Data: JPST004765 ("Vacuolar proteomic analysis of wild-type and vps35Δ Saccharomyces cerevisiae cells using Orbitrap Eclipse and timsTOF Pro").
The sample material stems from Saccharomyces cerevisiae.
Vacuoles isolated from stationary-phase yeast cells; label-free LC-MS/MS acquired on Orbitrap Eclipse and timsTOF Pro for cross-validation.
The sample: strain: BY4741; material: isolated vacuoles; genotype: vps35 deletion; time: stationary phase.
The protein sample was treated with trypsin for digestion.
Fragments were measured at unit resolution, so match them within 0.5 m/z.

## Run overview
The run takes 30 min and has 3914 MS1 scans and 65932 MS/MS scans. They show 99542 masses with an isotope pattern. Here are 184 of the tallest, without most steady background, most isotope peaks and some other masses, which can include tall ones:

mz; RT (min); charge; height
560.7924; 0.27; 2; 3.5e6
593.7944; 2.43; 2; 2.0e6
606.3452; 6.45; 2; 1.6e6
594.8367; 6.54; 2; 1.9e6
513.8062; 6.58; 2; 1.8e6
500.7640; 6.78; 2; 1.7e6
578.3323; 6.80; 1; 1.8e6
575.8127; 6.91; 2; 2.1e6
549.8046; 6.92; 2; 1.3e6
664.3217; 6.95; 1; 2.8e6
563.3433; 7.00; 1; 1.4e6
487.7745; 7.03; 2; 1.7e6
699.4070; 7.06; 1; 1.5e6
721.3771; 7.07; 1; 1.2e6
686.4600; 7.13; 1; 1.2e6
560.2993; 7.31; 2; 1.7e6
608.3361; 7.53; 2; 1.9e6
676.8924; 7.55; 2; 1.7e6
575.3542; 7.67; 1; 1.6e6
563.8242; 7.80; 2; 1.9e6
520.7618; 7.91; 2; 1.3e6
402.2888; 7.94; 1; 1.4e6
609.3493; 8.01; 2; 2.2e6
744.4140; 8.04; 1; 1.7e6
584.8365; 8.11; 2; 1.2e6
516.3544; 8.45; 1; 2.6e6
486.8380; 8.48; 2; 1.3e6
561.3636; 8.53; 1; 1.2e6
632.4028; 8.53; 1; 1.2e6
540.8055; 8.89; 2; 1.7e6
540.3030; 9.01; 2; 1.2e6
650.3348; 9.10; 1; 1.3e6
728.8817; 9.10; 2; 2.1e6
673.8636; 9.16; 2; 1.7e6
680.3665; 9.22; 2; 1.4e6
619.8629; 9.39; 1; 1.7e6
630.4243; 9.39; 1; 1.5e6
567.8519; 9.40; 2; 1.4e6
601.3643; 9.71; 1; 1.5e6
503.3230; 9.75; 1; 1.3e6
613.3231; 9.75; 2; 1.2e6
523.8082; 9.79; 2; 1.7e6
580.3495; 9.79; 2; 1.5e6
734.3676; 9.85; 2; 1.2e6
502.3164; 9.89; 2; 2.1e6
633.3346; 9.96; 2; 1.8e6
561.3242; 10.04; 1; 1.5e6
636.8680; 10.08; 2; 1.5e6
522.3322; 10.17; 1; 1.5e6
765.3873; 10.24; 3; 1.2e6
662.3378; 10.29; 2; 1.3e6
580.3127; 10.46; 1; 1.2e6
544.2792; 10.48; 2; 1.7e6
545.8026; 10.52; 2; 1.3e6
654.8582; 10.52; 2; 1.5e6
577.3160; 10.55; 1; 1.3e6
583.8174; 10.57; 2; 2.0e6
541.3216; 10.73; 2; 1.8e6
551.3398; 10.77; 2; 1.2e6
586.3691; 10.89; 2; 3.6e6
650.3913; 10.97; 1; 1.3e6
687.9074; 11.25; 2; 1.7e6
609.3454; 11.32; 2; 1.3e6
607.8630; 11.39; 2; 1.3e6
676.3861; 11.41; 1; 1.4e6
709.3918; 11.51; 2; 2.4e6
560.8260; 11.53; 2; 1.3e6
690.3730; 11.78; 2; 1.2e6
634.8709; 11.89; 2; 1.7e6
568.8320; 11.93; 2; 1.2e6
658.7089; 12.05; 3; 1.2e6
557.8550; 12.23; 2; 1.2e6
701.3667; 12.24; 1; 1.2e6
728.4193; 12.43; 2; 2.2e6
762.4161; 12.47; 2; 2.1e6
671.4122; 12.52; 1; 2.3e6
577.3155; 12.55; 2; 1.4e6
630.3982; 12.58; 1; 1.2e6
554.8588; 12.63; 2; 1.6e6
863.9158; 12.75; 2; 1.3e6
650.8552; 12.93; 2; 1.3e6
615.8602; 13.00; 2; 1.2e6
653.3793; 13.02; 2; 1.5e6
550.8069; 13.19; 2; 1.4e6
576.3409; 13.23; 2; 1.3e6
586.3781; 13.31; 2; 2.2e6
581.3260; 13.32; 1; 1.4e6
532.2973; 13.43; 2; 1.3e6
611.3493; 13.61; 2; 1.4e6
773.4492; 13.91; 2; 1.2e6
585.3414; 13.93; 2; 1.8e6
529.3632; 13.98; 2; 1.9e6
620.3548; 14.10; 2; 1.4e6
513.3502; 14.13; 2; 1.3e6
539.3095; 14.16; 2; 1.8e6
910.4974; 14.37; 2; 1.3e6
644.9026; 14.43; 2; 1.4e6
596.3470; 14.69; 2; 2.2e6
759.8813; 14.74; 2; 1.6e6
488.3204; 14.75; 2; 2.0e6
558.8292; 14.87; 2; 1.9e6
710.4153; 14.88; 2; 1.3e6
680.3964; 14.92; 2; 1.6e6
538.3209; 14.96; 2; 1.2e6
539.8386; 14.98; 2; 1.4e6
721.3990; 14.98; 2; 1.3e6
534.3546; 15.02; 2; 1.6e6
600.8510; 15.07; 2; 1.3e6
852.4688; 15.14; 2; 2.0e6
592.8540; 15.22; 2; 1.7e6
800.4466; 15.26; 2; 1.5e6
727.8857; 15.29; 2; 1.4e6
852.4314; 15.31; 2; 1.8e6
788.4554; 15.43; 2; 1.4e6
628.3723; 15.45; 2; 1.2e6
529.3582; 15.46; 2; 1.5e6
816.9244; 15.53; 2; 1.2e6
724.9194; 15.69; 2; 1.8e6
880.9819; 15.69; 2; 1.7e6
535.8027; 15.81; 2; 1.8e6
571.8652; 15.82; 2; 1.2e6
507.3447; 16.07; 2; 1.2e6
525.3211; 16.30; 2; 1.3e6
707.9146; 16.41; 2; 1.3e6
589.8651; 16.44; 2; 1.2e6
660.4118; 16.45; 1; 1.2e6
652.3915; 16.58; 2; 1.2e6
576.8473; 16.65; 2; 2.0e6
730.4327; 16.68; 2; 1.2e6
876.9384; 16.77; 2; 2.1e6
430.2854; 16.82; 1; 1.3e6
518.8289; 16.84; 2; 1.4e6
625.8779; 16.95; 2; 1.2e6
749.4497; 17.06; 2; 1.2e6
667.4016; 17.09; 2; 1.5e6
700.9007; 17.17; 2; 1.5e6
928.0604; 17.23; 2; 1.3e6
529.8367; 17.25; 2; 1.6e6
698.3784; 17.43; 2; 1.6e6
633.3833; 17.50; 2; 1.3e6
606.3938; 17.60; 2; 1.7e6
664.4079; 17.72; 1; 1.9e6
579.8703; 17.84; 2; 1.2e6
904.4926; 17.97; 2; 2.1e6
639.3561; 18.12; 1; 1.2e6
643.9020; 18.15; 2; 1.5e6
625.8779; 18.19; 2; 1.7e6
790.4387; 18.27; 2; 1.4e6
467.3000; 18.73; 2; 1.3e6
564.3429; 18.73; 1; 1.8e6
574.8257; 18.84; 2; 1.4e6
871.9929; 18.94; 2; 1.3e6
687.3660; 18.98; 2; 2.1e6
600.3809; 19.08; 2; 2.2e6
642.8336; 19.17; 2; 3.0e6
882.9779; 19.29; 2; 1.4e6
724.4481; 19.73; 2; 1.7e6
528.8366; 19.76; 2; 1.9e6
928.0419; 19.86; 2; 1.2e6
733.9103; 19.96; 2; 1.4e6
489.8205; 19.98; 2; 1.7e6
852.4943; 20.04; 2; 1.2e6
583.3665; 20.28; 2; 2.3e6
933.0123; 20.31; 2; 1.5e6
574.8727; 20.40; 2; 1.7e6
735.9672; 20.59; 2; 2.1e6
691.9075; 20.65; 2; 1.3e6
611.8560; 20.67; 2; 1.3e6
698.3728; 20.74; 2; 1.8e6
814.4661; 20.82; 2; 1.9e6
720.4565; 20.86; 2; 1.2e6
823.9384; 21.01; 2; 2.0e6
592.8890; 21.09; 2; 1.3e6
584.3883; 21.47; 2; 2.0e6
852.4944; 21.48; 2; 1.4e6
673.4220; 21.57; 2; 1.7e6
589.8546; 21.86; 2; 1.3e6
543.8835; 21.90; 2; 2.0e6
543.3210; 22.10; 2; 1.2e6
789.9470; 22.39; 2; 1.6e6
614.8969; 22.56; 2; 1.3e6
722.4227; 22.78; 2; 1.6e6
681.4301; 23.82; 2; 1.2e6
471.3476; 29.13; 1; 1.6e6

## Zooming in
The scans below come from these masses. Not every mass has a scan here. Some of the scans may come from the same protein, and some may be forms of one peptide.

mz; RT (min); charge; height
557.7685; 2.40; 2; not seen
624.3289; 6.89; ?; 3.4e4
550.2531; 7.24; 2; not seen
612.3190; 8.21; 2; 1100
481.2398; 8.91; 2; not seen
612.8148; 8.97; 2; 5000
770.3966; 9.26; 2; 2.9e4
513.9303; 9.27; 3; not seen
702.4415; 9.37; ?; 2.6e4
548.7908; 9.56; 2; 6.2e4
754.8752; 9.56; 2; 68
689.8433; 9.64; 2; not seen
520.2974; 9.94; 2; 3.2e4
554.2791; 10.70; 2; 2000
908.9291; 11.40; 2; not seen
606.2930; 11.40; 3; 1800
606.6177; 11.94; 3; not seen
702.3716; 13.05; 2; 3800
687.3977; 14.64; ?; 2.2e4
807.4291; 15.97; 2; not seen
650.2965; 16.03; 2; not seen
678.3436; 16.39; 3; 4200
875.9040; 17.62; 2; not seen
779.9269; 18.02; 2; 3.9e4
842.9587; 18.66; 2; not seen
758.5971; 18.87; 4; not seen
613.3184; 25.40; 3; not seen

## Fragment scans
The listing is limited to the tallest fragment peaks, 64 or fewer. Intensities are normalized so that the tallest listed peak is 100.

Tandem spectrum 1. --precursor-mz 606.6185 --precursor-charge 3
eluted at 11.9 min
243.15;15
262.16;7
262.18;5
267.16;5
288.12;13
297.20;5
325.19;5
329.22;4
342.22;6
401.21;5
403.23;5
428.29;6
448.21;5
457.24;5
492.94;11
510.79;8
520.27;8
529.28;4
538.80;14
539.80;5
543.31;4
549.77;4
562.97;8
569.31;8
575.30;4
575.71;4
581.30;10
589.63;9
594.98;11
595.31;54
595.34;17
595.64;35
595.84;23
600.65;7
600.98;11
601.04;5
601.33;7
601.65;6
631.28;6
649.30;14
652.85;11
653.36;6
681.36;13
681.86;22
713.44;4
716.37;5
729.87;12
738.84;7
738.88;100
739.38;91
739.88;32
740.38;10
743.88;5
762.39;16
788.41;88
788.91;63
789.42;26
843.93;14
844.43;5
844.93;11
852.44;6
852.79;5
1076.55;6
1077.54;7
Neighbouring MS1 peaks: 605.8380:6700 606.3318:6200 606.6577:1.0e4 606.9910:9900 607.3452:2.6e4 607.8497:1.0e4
Ranked matches:
1. NQVN(+0.98)GDLGEKLEEEDK [95%]
Fragment assignments: b2+ 243.15, y2+ 262.16, b3+ 342.22, b4+ 457.24, y13+++ 492.94, y4+ 520.27, y9++ 538.80, y10++ 595.31, prec-H2O+++ 600.98, y5-H2O+ 631.28, y5+ 649.30, y11++ 652.85, y12++ 681.36, y13-H2O++ 729.87, y13++ 738.88, y6+ 762.39, y14++ 788.41, y15++ 852.44, y9+ 1076.55

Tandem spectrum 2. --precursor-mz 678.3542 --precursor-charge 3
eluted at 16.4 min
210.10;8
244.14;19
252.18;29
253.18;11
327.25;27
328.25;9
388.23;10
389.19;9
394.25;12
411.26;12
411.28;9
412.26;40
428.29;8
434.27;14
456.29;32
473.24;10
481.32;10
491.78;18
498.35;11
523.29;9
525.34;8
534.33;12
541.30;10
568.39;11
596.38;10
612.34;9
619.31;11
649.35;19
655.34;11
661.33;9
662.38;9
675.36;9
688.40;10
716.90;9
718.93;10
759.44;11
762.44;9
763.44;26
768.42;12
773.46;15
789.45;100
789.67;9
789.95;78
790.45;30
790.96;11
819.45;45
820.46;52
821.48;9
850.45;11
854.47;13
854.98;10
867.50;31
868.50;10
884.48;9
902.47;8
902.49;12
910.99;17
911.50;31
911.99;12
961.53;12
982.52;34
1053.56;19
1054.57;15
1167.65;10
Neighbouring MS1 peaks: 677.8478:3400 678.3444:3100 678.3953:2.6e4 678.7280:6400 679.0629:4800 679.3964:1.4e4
Ranked matches:
1. IVNEPTAAAIAYGLDK(+57.02)SDK [60%]
2. IVNEPTAAAIAYGLDKSDK(+57.02) [10%]
3. none of these [30%]
Localization is not certain.
Fragment assignments for the first candidate: y2-H2O+ 244.14, b3+ 327.25, a4+ 428.29, b9++ 434.27, b4+ 456.29, y8++ 491.78, a5+ 525.34, y4+ 534.33, y11++ 619.31, y5+ 649.35, y12++ 655.34, y6+ 762.44, a8+ 768.42, y15++ 789.45, y7+ 819.45, b9+ 867.50, b9+ M+1 868.50, y17++ 910.99, y8+ 982.52, y9+ 1053.56, y9+ M+1 1054.57

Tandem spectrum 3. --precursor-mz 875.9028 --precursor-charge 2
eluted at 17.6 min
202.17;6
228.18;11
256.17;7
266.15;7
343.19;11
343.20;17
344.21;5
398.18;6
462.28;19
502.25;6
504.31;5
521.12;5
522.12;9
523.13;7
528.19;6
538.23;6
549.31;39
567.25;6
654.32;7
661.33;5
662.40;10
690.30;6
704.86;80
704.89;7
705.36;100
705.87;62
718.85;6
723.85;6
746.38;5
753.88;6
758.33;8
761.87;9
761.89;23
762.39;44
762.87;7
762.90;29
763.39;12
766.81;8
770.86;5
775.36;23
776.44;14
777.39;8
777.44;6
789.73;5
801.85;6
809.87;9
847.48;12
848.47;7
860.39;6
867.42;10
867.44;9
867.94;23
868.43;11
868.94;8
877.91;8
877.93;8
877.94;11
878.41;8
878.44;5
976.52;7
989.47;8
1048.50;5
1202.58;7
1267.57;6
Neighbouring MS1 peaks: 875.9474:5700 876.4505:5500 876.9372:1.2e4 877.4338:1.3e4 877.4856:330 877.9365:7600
Ranked matches:
1. DLNPDGYEANISTWR [99%]
Fragment assignments: b3+ 343.20, y3+ 462.28, b5-NH3+ 538.23, y4+ 549.31, y5+ 662.40, y12++ 704.86, y13++ 761.89, b7+ 775.36, y6+ 776.44, y6+ M+1 777.39, y7+ 847.48, y7+ M+1 848.47, y8+ 976.52, b11+ 1202.58

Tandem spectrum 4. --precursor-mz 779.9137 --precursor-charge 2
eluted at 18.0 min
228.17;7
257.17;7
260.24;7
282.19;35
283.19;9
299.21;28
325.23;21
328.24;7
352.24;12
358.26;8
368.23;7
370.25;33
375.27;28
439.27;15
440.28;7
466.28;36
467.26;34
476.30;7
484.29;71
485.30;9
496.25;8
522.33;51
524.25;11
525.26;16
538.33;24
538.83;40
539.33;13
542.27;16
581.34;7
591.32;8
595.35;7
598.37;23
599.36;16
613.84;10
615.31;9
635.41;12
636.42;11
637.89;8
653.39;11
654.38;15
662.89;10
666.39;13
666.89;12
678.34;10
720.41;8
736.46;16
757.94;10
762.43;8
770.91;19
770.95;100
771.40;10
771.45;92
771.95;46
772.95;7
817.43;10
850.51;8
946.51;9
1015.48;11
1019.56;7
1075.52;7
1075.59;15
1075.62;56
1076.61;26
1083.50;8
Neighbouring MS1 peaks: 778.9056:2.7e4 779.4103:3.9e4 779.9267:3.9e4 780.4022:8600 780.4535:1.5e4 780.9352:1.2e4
Ranked matches:
1. QVAANPQNTIFDIK [99%]
Fragment assignments: b2+ 228.17, y2+ 260.24, b3-NH3+ 282.19, b3+ 299.21, b4-H2O+ 352.24, y3-NH3+ 358.26, b4+ 370.25, y3+ 375.27, b5-H2O+ 466.28, b5+ 484.29, b5+ M+1 485.30, y4+ 522.33, y9++ 538.33, b6+ 581.34, y10++ 595.35, y5+ 635.41, y12++ 666.39, y6+ 736.46, prec-H2O++ 770.95, y7+ 850.51, b10-H2O+ 1019.56, y9+ 1075.62, y9+ M+1 1076.61

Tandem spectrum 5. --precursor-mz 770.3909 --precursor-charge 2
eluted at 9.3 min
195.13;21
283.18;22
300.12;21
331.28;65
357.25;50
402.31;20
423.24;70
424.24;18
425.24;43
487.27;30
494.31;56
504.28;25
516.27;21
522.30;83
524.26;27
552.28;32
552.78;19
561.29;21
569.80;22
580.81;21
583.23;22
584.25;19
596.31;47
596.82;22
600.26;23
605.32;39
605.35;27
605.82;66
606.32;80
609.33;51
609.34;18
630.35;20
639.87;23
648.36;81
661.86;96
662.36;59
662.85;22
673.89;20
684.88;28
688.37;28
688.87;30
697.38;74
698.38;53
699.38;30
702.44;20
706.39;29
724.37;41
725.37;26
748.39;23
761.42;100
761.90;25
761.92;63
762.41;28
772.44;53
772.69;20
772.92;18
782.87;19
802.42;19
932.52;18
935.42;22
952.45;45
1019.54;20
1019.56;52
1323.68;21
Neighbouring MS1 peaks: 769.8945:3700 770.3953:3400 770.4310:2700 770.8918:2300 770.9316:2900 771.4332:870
Ranked matches:
1. HGIDVSDNNK(+58.01)ALAK [75%]
2. none of these [25%]
Fragment assignments: b2+ 195.13, y3+ 331.28, y4+ 402.31, b4+ 423.24, b4+ M+1 424.24, a5+ 494.31, b5-H2O+ 504.28, b5+ 522.30, b10++ 569.80, b11++ 605.32, b6+ 609.33, b12++ 661.86, b13++ 697.38, y6+ 702.44, b7-H2O+ 706.39, b7+ 724.37, prec-H2O++ 761.42, b9-NH3+ 935.42, b9+ 952.45

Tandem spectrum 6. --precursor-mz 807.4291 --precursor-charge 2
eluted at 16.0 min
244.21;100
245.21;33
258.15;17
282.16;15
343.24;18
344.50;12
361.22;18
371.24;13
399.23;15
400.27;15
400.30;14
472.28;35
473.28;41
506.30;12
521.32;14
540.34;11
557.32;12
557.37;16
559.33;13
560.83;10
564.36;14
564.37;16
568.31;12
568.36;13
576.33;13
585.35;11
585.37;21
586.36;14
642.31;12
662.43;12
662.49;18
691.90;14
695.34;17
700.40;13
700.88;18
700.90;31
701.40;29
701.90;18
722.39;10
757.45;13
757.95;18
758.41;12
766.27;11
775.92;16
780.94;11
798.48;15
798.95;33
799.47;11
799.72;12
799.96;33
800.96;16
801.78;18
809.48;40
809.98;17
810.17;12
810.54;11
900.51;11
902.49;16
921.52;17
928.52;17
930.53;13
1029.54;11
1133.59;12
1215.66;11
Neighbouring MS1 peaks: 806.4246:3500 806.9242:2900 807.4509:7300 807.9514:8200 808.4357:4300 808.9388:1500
Ranked matches:
1. TLQELTHEVYGVPK [99%]
Fragment assignments: y2+ 244.21, b3+ or y3+ 343.24, y4+ 400.27, b4+ 472.28, a5+ 557.37, b5-NH3+ 568.36, b5+ 585.37, y6+ 662.49, y12++ 700.40, prec-H2O++ 798.48, y8+ 928.52, y9+ 1029.54

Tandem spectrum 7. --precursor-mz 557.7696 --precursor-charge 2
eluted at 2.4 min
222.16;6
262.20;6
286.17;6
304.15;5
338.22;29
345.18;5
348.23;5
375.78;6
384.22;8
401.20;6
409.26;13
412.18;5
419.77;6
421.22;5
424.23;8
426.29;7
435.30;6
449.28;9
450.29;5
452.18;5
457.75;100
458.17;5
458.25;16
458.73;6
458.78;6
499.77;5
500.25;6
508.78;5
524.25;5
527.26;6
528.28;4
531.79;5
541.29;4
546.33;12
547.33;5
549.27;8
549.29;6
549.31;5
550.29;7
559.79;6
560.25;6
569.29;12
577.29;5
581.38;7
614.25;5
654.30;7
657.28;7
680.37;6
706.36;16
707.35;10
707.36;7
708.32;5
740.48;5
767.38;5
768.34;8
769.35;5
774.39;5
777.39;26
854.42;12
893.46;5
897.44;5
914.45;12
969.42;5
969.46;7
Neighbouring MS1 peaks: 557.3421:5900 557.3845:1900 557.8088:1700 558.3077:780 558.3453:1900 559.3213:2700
Ranked matches:
1. SIHAC(+57.02)PTSNK [99%]
Fragment assignments: b3+ 338.22, y3+ 348.23, b4+ 409.26, y4+ 449.28, y8++ 457.75, a5+ 541.29, y5+ 546.33, y5+ M+1 547.33, b5+ 569.29, y6+ 706.36, b7+ 767.38, y7+ 777.39, b8+ 854.42, y8-NH3+ 897.44, y8+ 914.45

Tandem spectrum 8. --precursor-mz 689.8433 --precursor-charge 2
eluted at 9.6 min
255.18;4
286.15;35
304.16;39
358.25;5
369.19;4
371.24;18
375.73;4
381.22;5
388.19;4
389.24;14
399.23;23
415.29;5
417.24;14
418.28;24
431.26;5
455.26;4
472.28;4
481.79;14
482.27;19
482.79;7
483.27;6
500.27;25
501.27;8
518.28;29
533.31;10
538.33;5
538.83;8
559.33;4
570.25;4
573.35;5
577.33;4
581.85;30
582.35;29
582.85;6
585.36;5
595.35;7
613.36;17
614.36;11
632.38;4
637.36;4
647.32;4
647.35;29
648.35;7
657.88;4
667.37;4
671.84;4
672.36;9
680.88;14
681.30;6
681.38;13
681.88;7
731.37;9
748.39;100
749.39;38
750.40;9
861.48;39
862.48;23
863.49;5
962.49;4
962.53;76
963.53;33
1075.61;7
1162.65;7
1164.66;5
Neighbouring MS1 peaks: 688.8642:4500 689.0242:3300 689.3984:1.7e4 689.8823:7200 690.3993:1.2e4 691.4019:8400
Ranked matches:
1. SESITITNDK(+58.01)GR [70%]
2. none of these [30%]
Fragment assignments: b3-H2O+ 286.15, b3+ 304.16, a4+ 389.24, b4-H2O+ 399.23, b4+ 417.24, y3+ 418.28, y7++ 431.26, y8++ 481.79, b5-H2O+ 500.27, b5+ 518.28, y4+ 533.31, y9++ 538.33, y10++ 581.85, b6-H2O+ 613.36, y5+ 647.35, y5+ M+1 648.35, prec-H2O++ 680.88, y6-NH3+ 731.37, y6+ 748.39, y6+ M+1 749.39, y7+ 861.48, y7+ M+1 862.48, y8+ 962.53, y8+ M+1 963.53, y9+ 1075.61, y10+ 1162.65

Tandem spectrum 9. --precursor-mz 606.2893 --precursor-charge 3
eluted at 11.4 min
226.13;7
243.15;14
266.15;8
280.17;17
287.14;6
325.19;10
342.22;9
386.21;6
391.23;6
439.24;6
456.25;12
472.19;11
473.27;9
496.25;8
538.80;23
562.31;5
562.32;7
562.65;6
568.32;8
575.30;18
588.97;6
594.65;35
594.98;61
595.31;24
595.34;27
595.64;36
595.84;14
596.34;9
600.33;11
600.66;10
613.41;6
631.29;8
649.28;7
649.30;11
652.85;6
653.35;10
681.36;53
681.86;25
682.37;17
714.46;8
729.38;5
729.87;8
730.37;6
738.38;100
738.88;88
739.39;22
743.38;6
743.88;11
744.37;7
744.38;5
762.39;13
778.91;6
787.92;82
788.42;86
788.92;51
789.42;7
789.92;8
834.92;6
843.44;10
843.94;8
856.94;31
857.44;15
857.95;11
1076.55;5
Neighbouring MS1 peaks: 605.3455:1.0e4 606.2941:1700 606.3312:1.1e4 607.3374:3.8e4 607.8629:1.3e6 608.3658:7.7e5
Compared with scan 1, the neutral mass is about 0.99 Da lighter. Recurring here: scan 1's y6+, y9+, y9++, y10++, y11++, y12++, y13++ and y14++.
Ranked matches:
1. NQVNGDLGEKLEEEDK [99%]
Fragment assignments: b2-NH3+ 226.13, b2+ 243.15, b3-NH3+ or y5++ 325.19, b3+ 342.22, y3+ 391.23, b4-NH3+ 439.24, b4+ 456.25, b5-NH3+ 496.25, y9++ 538.80, y10++ 594.98, prec-H2O+++ 600.66, y5-H2O+ 631.29, y5+ 649.30, y11++ 652.85, y12++ 681.36, y13-H2O++ 729.38, y13++ 738.38, y6-H2O+ 744.37, y6+ 762.39, y14++ 787.92, y9+ 1076.55

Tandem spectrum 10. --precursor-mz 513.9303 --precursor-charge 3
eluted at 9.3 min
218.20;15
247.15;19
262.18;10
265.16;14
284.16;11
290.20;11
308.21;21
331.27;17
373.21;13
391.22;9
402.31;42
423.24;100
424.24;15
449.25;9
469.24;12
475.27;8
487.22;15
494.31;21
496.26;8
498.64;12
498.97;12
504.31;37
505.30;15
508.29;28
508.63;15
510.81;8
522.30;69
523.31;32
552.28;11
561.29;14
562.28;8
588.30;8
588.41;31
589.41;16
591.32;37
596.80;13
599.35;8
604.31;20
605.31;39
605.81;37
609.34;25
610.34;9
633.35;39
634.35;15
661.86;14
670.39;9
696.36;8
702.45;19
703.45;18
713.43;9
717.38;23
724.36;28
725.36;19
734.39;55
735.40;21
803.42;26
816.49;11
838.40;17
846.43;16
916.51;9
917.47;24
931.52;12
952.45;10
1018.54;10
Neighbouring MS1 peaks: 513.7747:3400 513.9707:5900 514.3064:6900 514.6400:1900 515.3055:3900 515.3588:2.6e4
Ranked matches:
1. HGIDVSDNNK(+58.01)ALAK [75%]
2. none of these [25%]
Fragment assignments: y2+ 218.20, b3-H2O+ 290.20, b3+ 308.21, y3+ 331.27, y4+ 402.31, b4+ 423.24, b4+ M+1 424.24, a5+ 494.31, b5-H2O+ 504.31, b5-H2O+ M+1 505.30, prec-H2O+++ 508.29, b5+ 522.30, b5+ M+1 523.31, y5+ 588.41, b6-H2O+ 591.32, b11++ 605.31, b6+ 609.34, b6+ M+1 610.34, b12++ 661.86, a7+ 696.36, y6+ 702.45, b7+ 724.36, y7+ 816.49, b8+ 838.40, y8+ 931.52, b9+ 952.45, y9+ 1018.54

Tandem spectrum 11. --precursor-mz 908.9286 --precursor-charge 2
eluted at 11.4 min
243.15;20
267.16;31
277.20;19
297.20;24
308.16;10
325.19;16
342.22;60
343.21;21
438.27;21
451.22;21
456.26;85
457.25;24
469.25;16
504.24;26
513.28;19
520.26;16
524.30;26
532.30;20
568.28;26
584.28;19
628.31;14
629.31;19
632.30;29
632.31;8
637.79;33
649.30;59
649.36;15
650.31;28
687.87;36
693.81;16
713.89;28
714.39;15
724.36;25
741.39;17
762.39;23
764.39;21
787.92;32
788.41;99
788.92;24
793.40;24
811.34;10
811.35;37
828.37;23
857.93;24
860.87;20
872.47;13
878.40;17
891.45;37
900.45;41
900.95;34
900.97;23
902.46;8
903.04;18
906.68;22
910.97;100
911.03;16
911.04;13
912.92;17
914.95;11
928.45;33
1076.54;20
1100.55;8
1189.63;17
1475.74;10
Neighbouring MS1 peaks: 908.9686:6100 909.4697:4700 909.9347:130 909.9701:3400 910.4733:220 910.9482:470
Same neutral mass as scan 9, at another charge and at about the same time. Recurring here: scan 9's b2+, b3+, b4+, y5+, y6+, y9+ and y14++.
Ranked matches:
1. NQVNGDLGEKLEEEDK [99%]
Fragment assignments: b2+ 243.15, b3-NH3+ 325.19, b3+ 342.22, b4-H2O+ 438.27, b4+ 456.26, b4+ M+1 457.25, b5+ 513.28, y4+ 520.26, b6+ 628.31, y5-NH3+ 632.30, y5+ 649.30, b13++ 713.89, b7-NH3+ 724.36, b7+ 741.39, y6+ 762.39, y14++ 787.92, y7-H2O+ 872.47, y9+ 1076.54, y10+ 1189.63, y13+ 1475.74

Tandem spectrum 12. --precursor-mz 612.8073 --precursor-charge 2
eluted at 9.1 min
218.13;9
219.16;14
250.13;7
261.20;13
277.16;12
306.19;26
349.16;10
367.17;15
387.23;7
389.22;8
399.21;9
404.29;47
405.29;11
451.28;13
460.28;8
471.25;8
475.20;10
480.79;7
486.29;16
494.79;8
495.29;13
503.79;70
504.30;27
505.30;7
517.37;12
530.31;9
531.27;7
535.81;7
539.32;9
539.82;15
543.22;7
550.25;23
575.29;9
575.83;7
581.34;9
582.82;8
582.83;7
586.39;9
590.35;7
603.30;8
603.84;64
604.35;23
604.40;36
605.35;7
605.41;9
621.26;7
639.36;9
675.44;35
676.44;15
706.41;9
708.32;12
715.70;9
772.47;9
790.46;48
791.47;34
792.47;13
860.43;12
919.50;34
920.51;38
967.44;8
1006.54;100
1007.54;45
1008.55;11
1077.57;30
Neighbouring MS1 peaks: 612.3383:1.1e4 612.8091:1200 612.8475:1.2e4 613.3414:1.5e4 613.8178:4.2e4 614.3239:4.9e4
Ranked matches:
1. FASEDASIK(+58.01)AK [75%]
2. none of these [25%]
Fragment assignments: y2+ 218.13, b2+ 219.16, b3+ 306.19, y3-NH3+ 387.23, y3+ 404.29, y3+ M+1 405.29, y8++ 460.28, y9-H2O++ 494.79, y9++ 503.79, y4+ 517.37, y10++ 539.32, b5+ 550.25, y5-H2O+ 586.39, b6-H2O+ 603.30, prec-H2O++ 603.84, y5+ 604.40, y5+ M+1 605.35, b6+ 621.26, y6+ 675.44, y6+ M+1 676.44, b7+ 708.32, y7-H2O+ 772.47, y7+ 790.46, y8+ 919.50, y9+ 1006.54, y10+ 1077.57

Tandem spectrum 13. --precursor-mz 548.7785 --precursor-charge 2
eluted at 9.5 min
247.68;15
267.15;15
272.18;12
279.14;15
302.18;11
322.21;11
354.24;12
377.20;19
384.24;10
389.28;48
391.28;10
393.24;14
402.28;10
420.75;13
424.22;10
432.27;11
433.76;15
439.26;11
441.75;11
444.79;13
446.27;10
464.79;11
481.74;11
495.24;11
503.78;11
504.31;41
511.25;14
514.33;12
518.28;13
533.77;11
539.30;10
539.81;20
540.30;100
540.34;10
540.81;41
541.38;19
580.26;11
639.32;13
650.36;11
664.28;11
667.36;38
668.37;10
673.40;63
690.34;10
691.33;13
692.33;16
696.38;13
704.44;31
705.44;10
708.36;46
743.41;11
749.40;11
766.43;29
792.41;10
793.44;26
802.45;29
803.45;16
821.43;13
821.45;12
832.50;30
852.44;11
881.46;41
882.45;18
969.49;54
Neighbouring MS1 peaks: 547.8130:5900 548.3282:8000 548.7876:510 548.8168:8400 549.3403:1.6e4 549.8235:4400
Ranked matches:
1. KSDVYDLEK [99%]
Fragment assignments: y3+ 389.28, y4+ 504.31, prec-H2O++ 539.81, y5-NH3+ 650.36, y5+ 667.36, y5+ M+1 668.37, b6-H2O+ 690.34, b6-NH3+ 691.33, b6+ 708.36, y6-NH3+ 749.40, y6+ 766.43, b7+ 821.43, y7+ 881.46, y7+ M+1 882.45

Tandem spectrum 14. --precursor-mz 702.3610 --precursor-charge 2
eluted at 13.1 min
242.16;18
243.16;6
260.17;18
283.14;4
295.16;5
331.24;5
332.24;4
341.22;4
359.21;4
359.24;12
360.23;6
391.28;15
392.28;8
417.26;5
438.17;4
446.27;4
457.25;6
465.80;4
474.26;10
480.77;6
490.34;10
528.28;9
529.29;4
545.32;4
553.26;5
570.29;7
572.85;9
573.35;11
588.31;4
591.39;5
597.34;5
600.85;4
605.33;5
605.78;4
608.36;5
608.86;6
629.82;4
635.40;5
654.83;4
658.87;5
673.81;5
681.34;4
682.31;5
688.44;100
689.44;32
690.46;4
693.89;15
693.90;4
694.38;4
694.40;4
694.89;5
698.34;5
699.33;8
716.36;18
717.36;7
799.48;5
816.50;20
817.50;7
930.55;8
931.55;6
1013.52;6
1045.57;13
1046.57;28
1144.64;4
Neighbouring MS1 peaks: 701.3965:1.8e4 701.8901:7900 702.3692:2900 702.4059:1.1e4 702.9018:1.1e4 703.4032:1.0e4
Ranked matches:
1. STAVDNQPTVMIK [99%]
Fragment assignments: b3-H2O+ 242.16, b3+ or y2+ 260.17, a4+ 331.24, b4-H2O+ 341.22, b4+ 359.24, y3+ 391.28, a5+ 446.27, y8++ 465.80, b5+ 474.26, y4+ 490.34, b6-H2O+ 570.29, y10++ 572.85, b6+ 588.31, y5+ 591.39, y11++ 608.36, y12++ 658.87, y6+ 688.44, y6+ M+1 689.44, b7-H2O+ 698.34, b7-NH3+ 699.33, b7+ 716.36, b7+ M+1 717.36, y7-NH3+ 799.48, y7+ 816.50, y7+ M+1 817.50, y8+ 930.55, y8+ M+1 931.55, b10+ 1013.52, y9+ 1045.57

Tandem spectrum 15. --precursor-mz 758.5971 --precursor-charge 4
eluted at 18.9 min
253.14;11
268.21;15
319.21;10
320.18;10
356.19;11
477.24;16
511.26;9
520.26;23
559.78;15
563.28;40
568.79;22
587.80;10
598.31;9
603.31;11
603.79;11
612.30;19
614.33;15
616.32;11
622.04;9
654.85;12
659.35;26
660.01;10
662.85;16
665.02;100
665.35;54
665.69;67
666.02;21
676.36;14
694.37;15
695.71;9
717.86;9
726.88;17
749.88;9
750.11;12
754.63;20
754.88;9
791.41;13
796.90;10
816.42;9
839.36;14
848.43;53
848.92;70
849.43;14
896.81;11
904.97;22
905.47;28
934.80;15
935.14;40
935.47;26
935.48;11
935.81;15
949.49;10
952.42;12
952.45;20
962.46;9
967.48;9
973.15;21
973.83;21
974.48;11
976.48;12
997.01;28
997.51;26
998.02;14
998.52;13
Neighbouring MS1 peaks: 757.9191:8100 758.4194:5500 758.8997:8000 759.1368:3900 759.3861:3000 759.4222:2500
Ranked matches:
1. NDDELHDISPSLNEQPHWDLIEDGSR [99%]
Fragment assignments: y3+ 319.21, b9++ 520.26, y5+ 563.28, b10++ 568.79, b11++ 612.30, y17+++ 665.02, y6+ 676.36, y13++ 791.41, b7+ 839.36, y14++ 848.43, y15++ 904.97, y24+++ 935.14, b8+ 952.45, y17++ 997.01

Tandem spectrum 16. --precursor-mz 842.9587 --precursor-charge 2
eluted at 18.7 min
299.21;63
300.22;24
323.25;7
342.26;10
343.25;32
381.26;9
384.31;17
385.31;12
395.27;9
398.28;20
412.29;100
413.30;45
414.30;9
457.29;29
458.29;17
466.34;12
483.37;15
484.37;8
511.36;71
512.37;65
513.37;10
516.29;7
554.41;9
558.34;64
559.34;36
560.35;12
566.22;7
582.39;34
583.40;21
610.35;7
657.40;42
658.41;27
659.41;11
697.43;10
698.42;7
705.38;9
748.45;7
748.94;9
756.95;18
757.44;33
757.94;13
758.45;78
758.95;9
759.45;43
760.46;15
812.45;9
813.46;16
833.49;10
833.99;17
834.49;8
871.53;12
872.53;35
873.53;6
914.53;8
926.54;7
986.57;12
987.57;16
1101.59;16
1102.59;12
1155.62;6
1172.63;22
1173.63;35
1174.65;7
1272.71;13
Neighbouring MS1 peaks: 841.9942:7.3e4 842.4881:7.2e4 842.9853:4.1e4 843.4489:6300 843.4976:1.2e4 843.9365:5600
Ranked matches: unidentified

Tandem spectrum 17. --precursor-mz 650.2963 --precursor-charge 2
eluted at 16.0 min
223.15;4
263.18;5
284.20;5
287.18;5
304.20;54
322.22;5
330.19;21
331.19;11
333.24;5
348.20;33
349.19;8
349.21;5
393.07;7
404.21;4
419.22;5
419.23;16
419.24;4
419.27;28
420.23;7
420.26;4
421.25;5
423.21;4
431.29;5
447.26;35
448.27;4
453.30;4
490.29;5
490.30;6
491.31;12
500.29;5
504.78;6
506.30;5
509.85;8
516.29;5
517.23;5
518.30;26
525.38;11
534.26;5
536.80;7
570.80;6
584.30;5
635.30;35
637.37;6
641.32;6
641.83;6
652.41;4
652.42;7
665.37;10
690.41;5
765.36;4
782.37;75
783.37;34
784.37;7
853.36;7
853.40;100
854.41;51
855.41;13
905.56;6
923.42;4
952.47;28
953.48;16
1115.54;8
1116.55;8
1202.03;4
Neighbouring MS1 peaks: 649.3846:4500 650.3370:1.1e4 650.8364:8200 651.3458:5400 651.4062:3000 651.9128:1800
Ranked matches:
1. PSYVAFTDDER [99%]
Fragment assignments: y2-NH3+ 287.18, y2+ 304.20, b3-H2O+ 330.19, b3+ 348.20, y3+ 419.27, y3+ M+1 420.23, b4+ 447.26, b4+ M+1 448.27, a5+ 490.30, b5-H2O+ 500.29, y4-H2O+ 516.29, y4-NH3+ 517.23, b5+ 518.30, y4+ 534.26, y5+ 635.30, a6+ 637.37, prec-H2O++ 641.32, b6+ 665.37, y6-NH3+ 765.36, y6+ 782.37, y6+ M+1 783.37, y7+ 853.40, y7+ M+1 854.41, y8+ 952.47, y8+ M+1 953.48, y9+ 1115.54

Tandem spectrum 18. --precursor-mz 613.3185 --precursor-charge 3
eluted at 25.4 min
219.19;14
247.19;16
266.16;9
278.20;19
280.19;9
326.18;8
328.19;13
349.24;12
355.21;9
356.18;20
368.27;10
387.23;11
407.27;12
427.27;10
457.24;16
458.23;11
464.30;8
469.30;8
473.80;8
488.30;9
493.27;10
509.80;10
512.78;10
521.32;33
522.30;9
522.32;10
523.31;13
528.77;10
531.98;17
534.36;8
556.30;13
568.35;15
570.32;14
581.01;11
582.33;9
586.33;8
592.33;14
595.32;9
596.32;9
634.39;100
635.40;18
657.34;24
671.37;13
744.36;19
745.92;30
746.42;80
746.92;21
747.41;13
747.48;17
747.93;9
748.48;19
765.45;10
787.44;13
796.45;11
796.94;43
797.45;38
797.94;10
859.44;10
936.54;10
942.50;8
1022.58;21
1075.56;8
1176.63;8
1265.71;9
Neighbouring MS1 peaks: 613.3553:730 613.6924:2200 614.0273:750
Ranked matches:
1. VFTPEEISGMILGK(+58.01)MK [70%]
2. none of these [30%]
Fragment assignments: a2+ 219.19, b2+ 247.19, y2+ 278.20, b4-H2O+ 427.27, y3+ 464.30, y4+ 521.32, y4+ M+1 522.30, b5-H2O+ 556.30, y10++ 568.35, y5+ 634.39, y5+ M+1 635.40, y13++ 745.92, y6+ 747.48, y14++ 796.45, b9-H2O+ 942.50, y9+ 1022.58

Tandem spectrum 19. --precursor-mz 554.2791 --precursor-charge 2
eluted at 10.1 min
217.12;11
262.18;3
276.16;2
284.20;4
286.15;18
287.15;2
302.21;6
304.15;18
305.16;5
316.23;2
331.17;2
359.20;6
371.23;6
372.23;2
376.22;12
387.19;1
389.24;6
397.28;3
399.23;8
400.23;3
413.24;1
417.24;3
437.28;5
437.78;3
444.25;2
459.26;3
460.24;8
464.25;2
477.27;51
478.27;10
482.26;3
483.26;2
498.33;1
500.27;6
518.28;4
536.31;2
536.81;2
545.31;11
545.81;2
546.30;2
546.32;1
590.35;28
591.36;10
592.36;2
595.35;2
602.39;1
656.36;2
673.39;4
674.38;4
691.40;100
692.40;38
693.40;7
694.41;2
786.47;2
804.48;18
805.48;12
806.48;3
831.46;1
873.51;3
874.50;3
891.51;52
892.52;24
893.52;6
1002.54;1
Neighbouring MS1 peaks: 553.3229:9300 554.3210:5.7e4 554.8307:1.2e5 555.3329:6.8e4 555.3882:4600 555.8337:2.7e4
Ranked matches:
1. SESITITNDK [99%]
Fragment assignments: b2+ 217.12, y2+ 262.18, b3-H2O+ 286.15, b3+ 304.15, y3-NH3+ 359.20, y3+ 376.22, a4+ 389.24, b4-H2O+ 399.23, b4+ 417.24, y4-H2O+ 459.26, y4-NH3+ 460.24, y4+ 477.27, y4+ M+1 478.27, b5-H2O+ 500.27, b5+ 518.28, prec-H2O++ 545.31, y5+ 590.35, y5+ M+1 591.36, y6-H2O+ 673.39, y6-NH3+ 674.38, y6+ 691.40, y6+ M+1 692.40, y7+ 804.48, y8-H2O+ 873.51, y8-NH3+ 874.50, y8+ 891.51, y8+ M+1 892.52

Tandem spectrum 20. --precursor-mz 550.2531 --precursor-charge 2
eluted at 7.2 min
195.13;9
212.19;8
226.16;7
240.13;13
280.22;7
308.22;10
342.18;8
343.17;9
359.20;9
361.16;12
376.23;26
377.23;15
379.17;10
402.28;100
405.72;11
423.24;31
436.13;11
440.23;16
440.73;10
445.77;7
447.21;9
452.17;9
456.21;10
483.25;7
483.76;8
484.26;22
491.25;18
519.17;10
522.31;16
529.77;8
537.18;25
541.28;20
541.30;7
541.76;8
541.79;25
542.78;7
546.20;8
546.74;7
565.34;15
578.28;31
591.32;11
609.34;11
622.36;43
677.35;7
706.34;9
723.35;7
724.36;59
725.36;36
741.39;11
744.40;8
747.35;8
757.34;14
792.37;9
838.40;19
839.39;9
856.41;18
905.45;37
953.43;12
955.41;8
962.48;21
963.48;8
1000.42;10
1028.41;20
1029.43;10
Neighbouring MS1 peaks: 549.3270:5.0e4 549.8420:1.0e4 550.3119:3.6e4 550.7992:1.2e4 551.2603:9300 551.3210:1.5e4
Ranked matches:
1. HGIDVSDNN(+0.98)K [85%]
2. HGIDVSDN(+0.98)NK [15%]
Localization is not certain.
Fragment assignments for the first candidate: b2+ 195.13, a3+ 280.22, b3+ 308.22, y3-NH3+ 359.20, y3+ 376.23, b4+ 423.24, y4+ 491.25, b5+ 522.31, prec-H2O++ 541.28, y5+ 578.28, b6-H2O+ 591.32, b6+ 609.34, y6+ 677.35, b7-H2O+ 706.34, b7+ 724.36, b7+ M+1 725.36, y7+ 792.37, b8+ 838.40, b8+ M+1 839.39, y8+ 905.45, b9+ 953.43, y9+ 962.48, y9+ M+1 963.48

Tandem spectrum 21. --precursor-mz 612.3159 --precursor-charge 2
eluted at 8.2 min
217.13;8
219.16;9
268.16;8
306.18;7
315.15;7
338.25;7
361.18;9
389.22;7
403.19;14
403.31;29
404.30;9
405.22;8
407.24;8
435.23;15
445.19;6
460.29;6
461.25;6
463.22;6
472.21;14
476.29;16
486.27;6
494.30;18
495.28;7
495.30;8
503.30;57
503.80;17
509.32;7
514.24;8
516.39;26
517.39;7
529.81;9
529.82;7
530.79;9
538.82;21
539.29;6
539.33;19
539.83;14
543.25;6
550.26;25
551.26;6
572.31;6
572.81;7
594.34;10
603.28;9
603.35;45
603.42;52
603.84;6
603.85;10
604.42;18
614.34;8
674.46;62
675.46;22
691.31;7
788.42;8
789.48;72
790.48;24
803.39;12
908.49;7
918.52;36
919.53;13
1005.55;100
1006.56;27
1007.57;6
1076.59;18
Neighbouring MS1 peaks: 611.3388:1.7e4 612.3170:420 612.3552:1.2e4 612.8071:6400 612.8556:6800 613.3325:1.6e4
Ranked matches:
1. FASEDASIK(+57.02)AK [90%]
Fragment assignments: b2+ 219.16, b3+ 306.18, y3+ 403.31, y3+ M+1 404.30, a4+ 407.24, b4+ 435.23, y9++ 503.30, y4+ 516.39, y4+ M+1 517.39, y10++ 538.82, b5+ 550.26, b5+ M+1 551.26, y6+ 674.46, y6+ M+1 675.46, b7-NH3+ 691.31, y7+ 789.48, y7+ M+1 790.48, b8-H2O+ 803.39, y8+ 918.52, y8+ M+1 919.53, y9+ 1005.55, b9+ 1006.56, b9+ M+1 1007.57, y10+ 1076.59

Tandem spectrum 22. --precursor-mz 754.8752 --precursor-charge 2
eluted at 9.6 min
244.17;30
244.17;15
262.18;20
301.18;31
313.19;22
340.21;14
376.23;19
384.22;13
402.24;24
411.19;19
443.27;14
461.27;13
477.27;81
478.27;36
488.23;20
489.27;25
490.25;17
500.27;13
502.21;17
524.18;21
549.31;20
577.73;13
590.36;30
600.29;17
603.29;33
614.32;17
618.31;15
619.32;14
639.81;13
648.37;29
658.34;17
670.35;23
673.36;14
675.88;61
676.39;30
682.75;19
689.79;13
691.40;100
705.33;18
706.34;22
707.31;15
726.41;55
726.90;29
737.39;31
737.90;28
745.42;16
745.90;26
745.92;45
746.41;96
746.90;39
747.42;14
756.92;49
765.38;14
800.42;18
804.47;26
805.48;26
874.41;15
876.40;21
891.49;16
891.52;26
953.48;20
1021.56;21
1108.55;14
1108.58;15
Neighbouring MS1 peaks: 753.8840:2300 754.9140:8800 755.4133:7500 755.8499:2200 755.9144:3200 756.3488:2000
Against scan 19, the neutral mass is about 401.19 Da heavier. Recurring here: that scan's y2+, y3+, y4+, y5+, y6+, y7+ and y8+. Shifted by that mass: scan 19's b2+ to 618.31 (b6+ here), b3+ to 705.33 (b7+ here).
Ranked matches:
1. GTGK(+58.01)SESITITNDK [75%]
2. none of these [25%]
Fragment assignments: y2-H2O+ 244.17, y2+ 262.18, y3+ 376.23, b4-H2O+ 384.22, b4+ 402.24, a5+ 461.27, y4+ 477.27, b5+ 489.27, y5+ 590.36, b6-H2O+ 600.29, b6+ 618.31, y6-H2O+ 673.36, y12++ 675.88, y6+ 691.40, b7+ 705.33, y13++ 726.41, prec-H2O++ 745.92, b8-H2O+ 800.42, y7+ 804.47, y8+ 891.52

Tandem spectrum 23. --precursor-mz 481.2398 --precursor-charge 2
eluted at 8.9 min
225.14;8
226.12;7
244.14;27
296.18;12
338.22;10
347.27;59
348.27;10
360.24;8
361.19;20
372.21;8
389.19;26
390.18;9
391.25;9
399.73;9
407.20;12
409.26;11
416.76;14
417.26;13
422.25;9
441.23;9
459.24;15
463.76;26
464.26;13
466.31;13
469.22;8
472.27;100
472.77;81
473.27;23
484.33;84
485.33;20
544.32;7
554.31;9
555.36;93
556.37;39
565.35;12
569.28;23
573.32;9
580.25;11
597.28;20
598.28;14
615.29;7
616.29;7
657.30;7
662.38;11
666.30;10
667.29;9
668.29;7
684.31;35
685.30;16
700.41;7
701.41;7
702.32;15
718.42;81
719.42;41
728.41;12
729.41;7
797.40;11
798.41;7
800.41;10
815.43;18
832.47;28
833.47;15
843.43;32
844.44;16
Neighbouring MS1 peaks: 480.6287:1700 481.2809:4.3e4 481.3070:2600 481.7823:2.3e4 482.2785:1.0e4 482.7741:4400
Ranked matches:
1. ENYAHSLK [99%]
Fragment assignments: b2+ 244.14, y3+ 347.27, b3-H2O+ 389.19, b3+ 407.20, y7++ 416.76, y4-H2O+ 466.31, prec-H2O++ 472.27, y4+ 484.33, y4+ M+1 485.33, y5+ 555.36, y5+ M+1 556.37, b5-H2O+ 597.28, b5+ 615.29, b6-H2O+ 684.31, y6-H2O+ 700.41, b6+ 702.32, y6+ 718.42, y6+ M+1 719.42, b7-H2O+ 797.40, b7+ 815.43, y7+ 832.47, y7+ M+1 833.47

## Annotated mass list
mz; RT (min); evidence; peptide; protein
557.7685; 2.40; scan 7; SIHAC(+57.02)PTSNK; MRL1
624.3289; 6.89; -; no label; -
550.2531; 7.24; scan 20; HGIDVSDNN(+0.98)K (site uncertain); KAR2
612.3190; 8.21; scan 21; FASEDASIK(+57.02)AK; KAR2
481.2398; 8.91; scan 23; ENYAHSLK; KAR2
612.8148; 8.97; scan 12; FASEDASIK(+58.01)AK (uncertain); KAR2, if the peptide is right
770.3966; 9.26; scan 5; HGIDVSDNNK(+58.01)ALAK (uncertain); KAR2, if the peptide is right
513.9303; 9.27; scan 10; HGIDVSDNNK(+58.01)ALAK (uncertain); KAR2, if the peptide is right
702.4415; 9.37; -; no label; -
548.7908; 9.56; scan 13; KSDVYDLEK; SUR1
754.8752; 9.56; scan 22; GTGK(+58.01)SESITITNDK (uncertain); KAR2, if the peptide is right
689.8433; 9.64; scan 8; SESITITNDK(+58.01)GR (uncertain); KAR2, if the peptide is right
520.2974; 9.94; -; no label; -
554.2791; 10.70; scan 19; SESITITNDK; KAR2
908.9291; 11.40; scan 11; NQVNGDLGEKLEEEDK; KAR2
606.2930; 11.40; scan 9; NQVNGDLGEKLEEEDK; KAR2
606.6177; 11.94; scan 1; NQVN(+0.98)GDLGEKLEEEDK; KAR2
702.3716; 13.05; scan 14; STAVDNQPTVMIK; KAR2
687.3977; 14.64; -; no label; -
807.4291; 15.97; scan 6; TLQELTHEVYGVPK; YJL049W
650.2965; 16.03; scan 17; PSYVAFTDDER; KAR2
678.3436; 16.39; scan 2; IVNEPTAAAIAYGLDK(+57.02)SDK (uncertain); KAR2, if the peptide is right
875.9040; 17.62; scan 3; DLNPDGYEANISTWR; YJL049W
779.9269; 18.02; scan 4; QVAANPQNTIFDIK; KAR2
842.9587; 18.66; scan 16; no label; -
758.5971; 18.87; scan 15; NDDELHDISPSLNEQPHWDLIEDGSR; MRL1
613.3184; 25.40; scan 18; VFTPEEISGMILGK(+58.01)MK (uncertain); KAR2, if the peptide is right

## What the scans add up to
- Scans 1, 4, 9, 11, 14, 17, 19, 20, 21 and 23: 8 peptides of Endoplasmic reticulum chaperone BiP (KAR2, P16474). These scans cover residues 85-95, 104-117, 294-303, 472-484, 541-550, 568-578 and 586-609 of its 682 residues. Scans 2, 5, 8, 10, 12, 18 and 22 may belong here too.
- Scans 3 and 6: 2 peptides of Uncharacterized protein YJL049W (YJL049W, P47048). These scans cover residues 22-36 and 58-71 of its 450 residues.
- Scans 7 and 15: 2 peptides of Mannose 6-phosphate receptor-like protein 1 (MRL1, Q06815). These scans cover residues 224-233 and 271-296 of its 381 residues.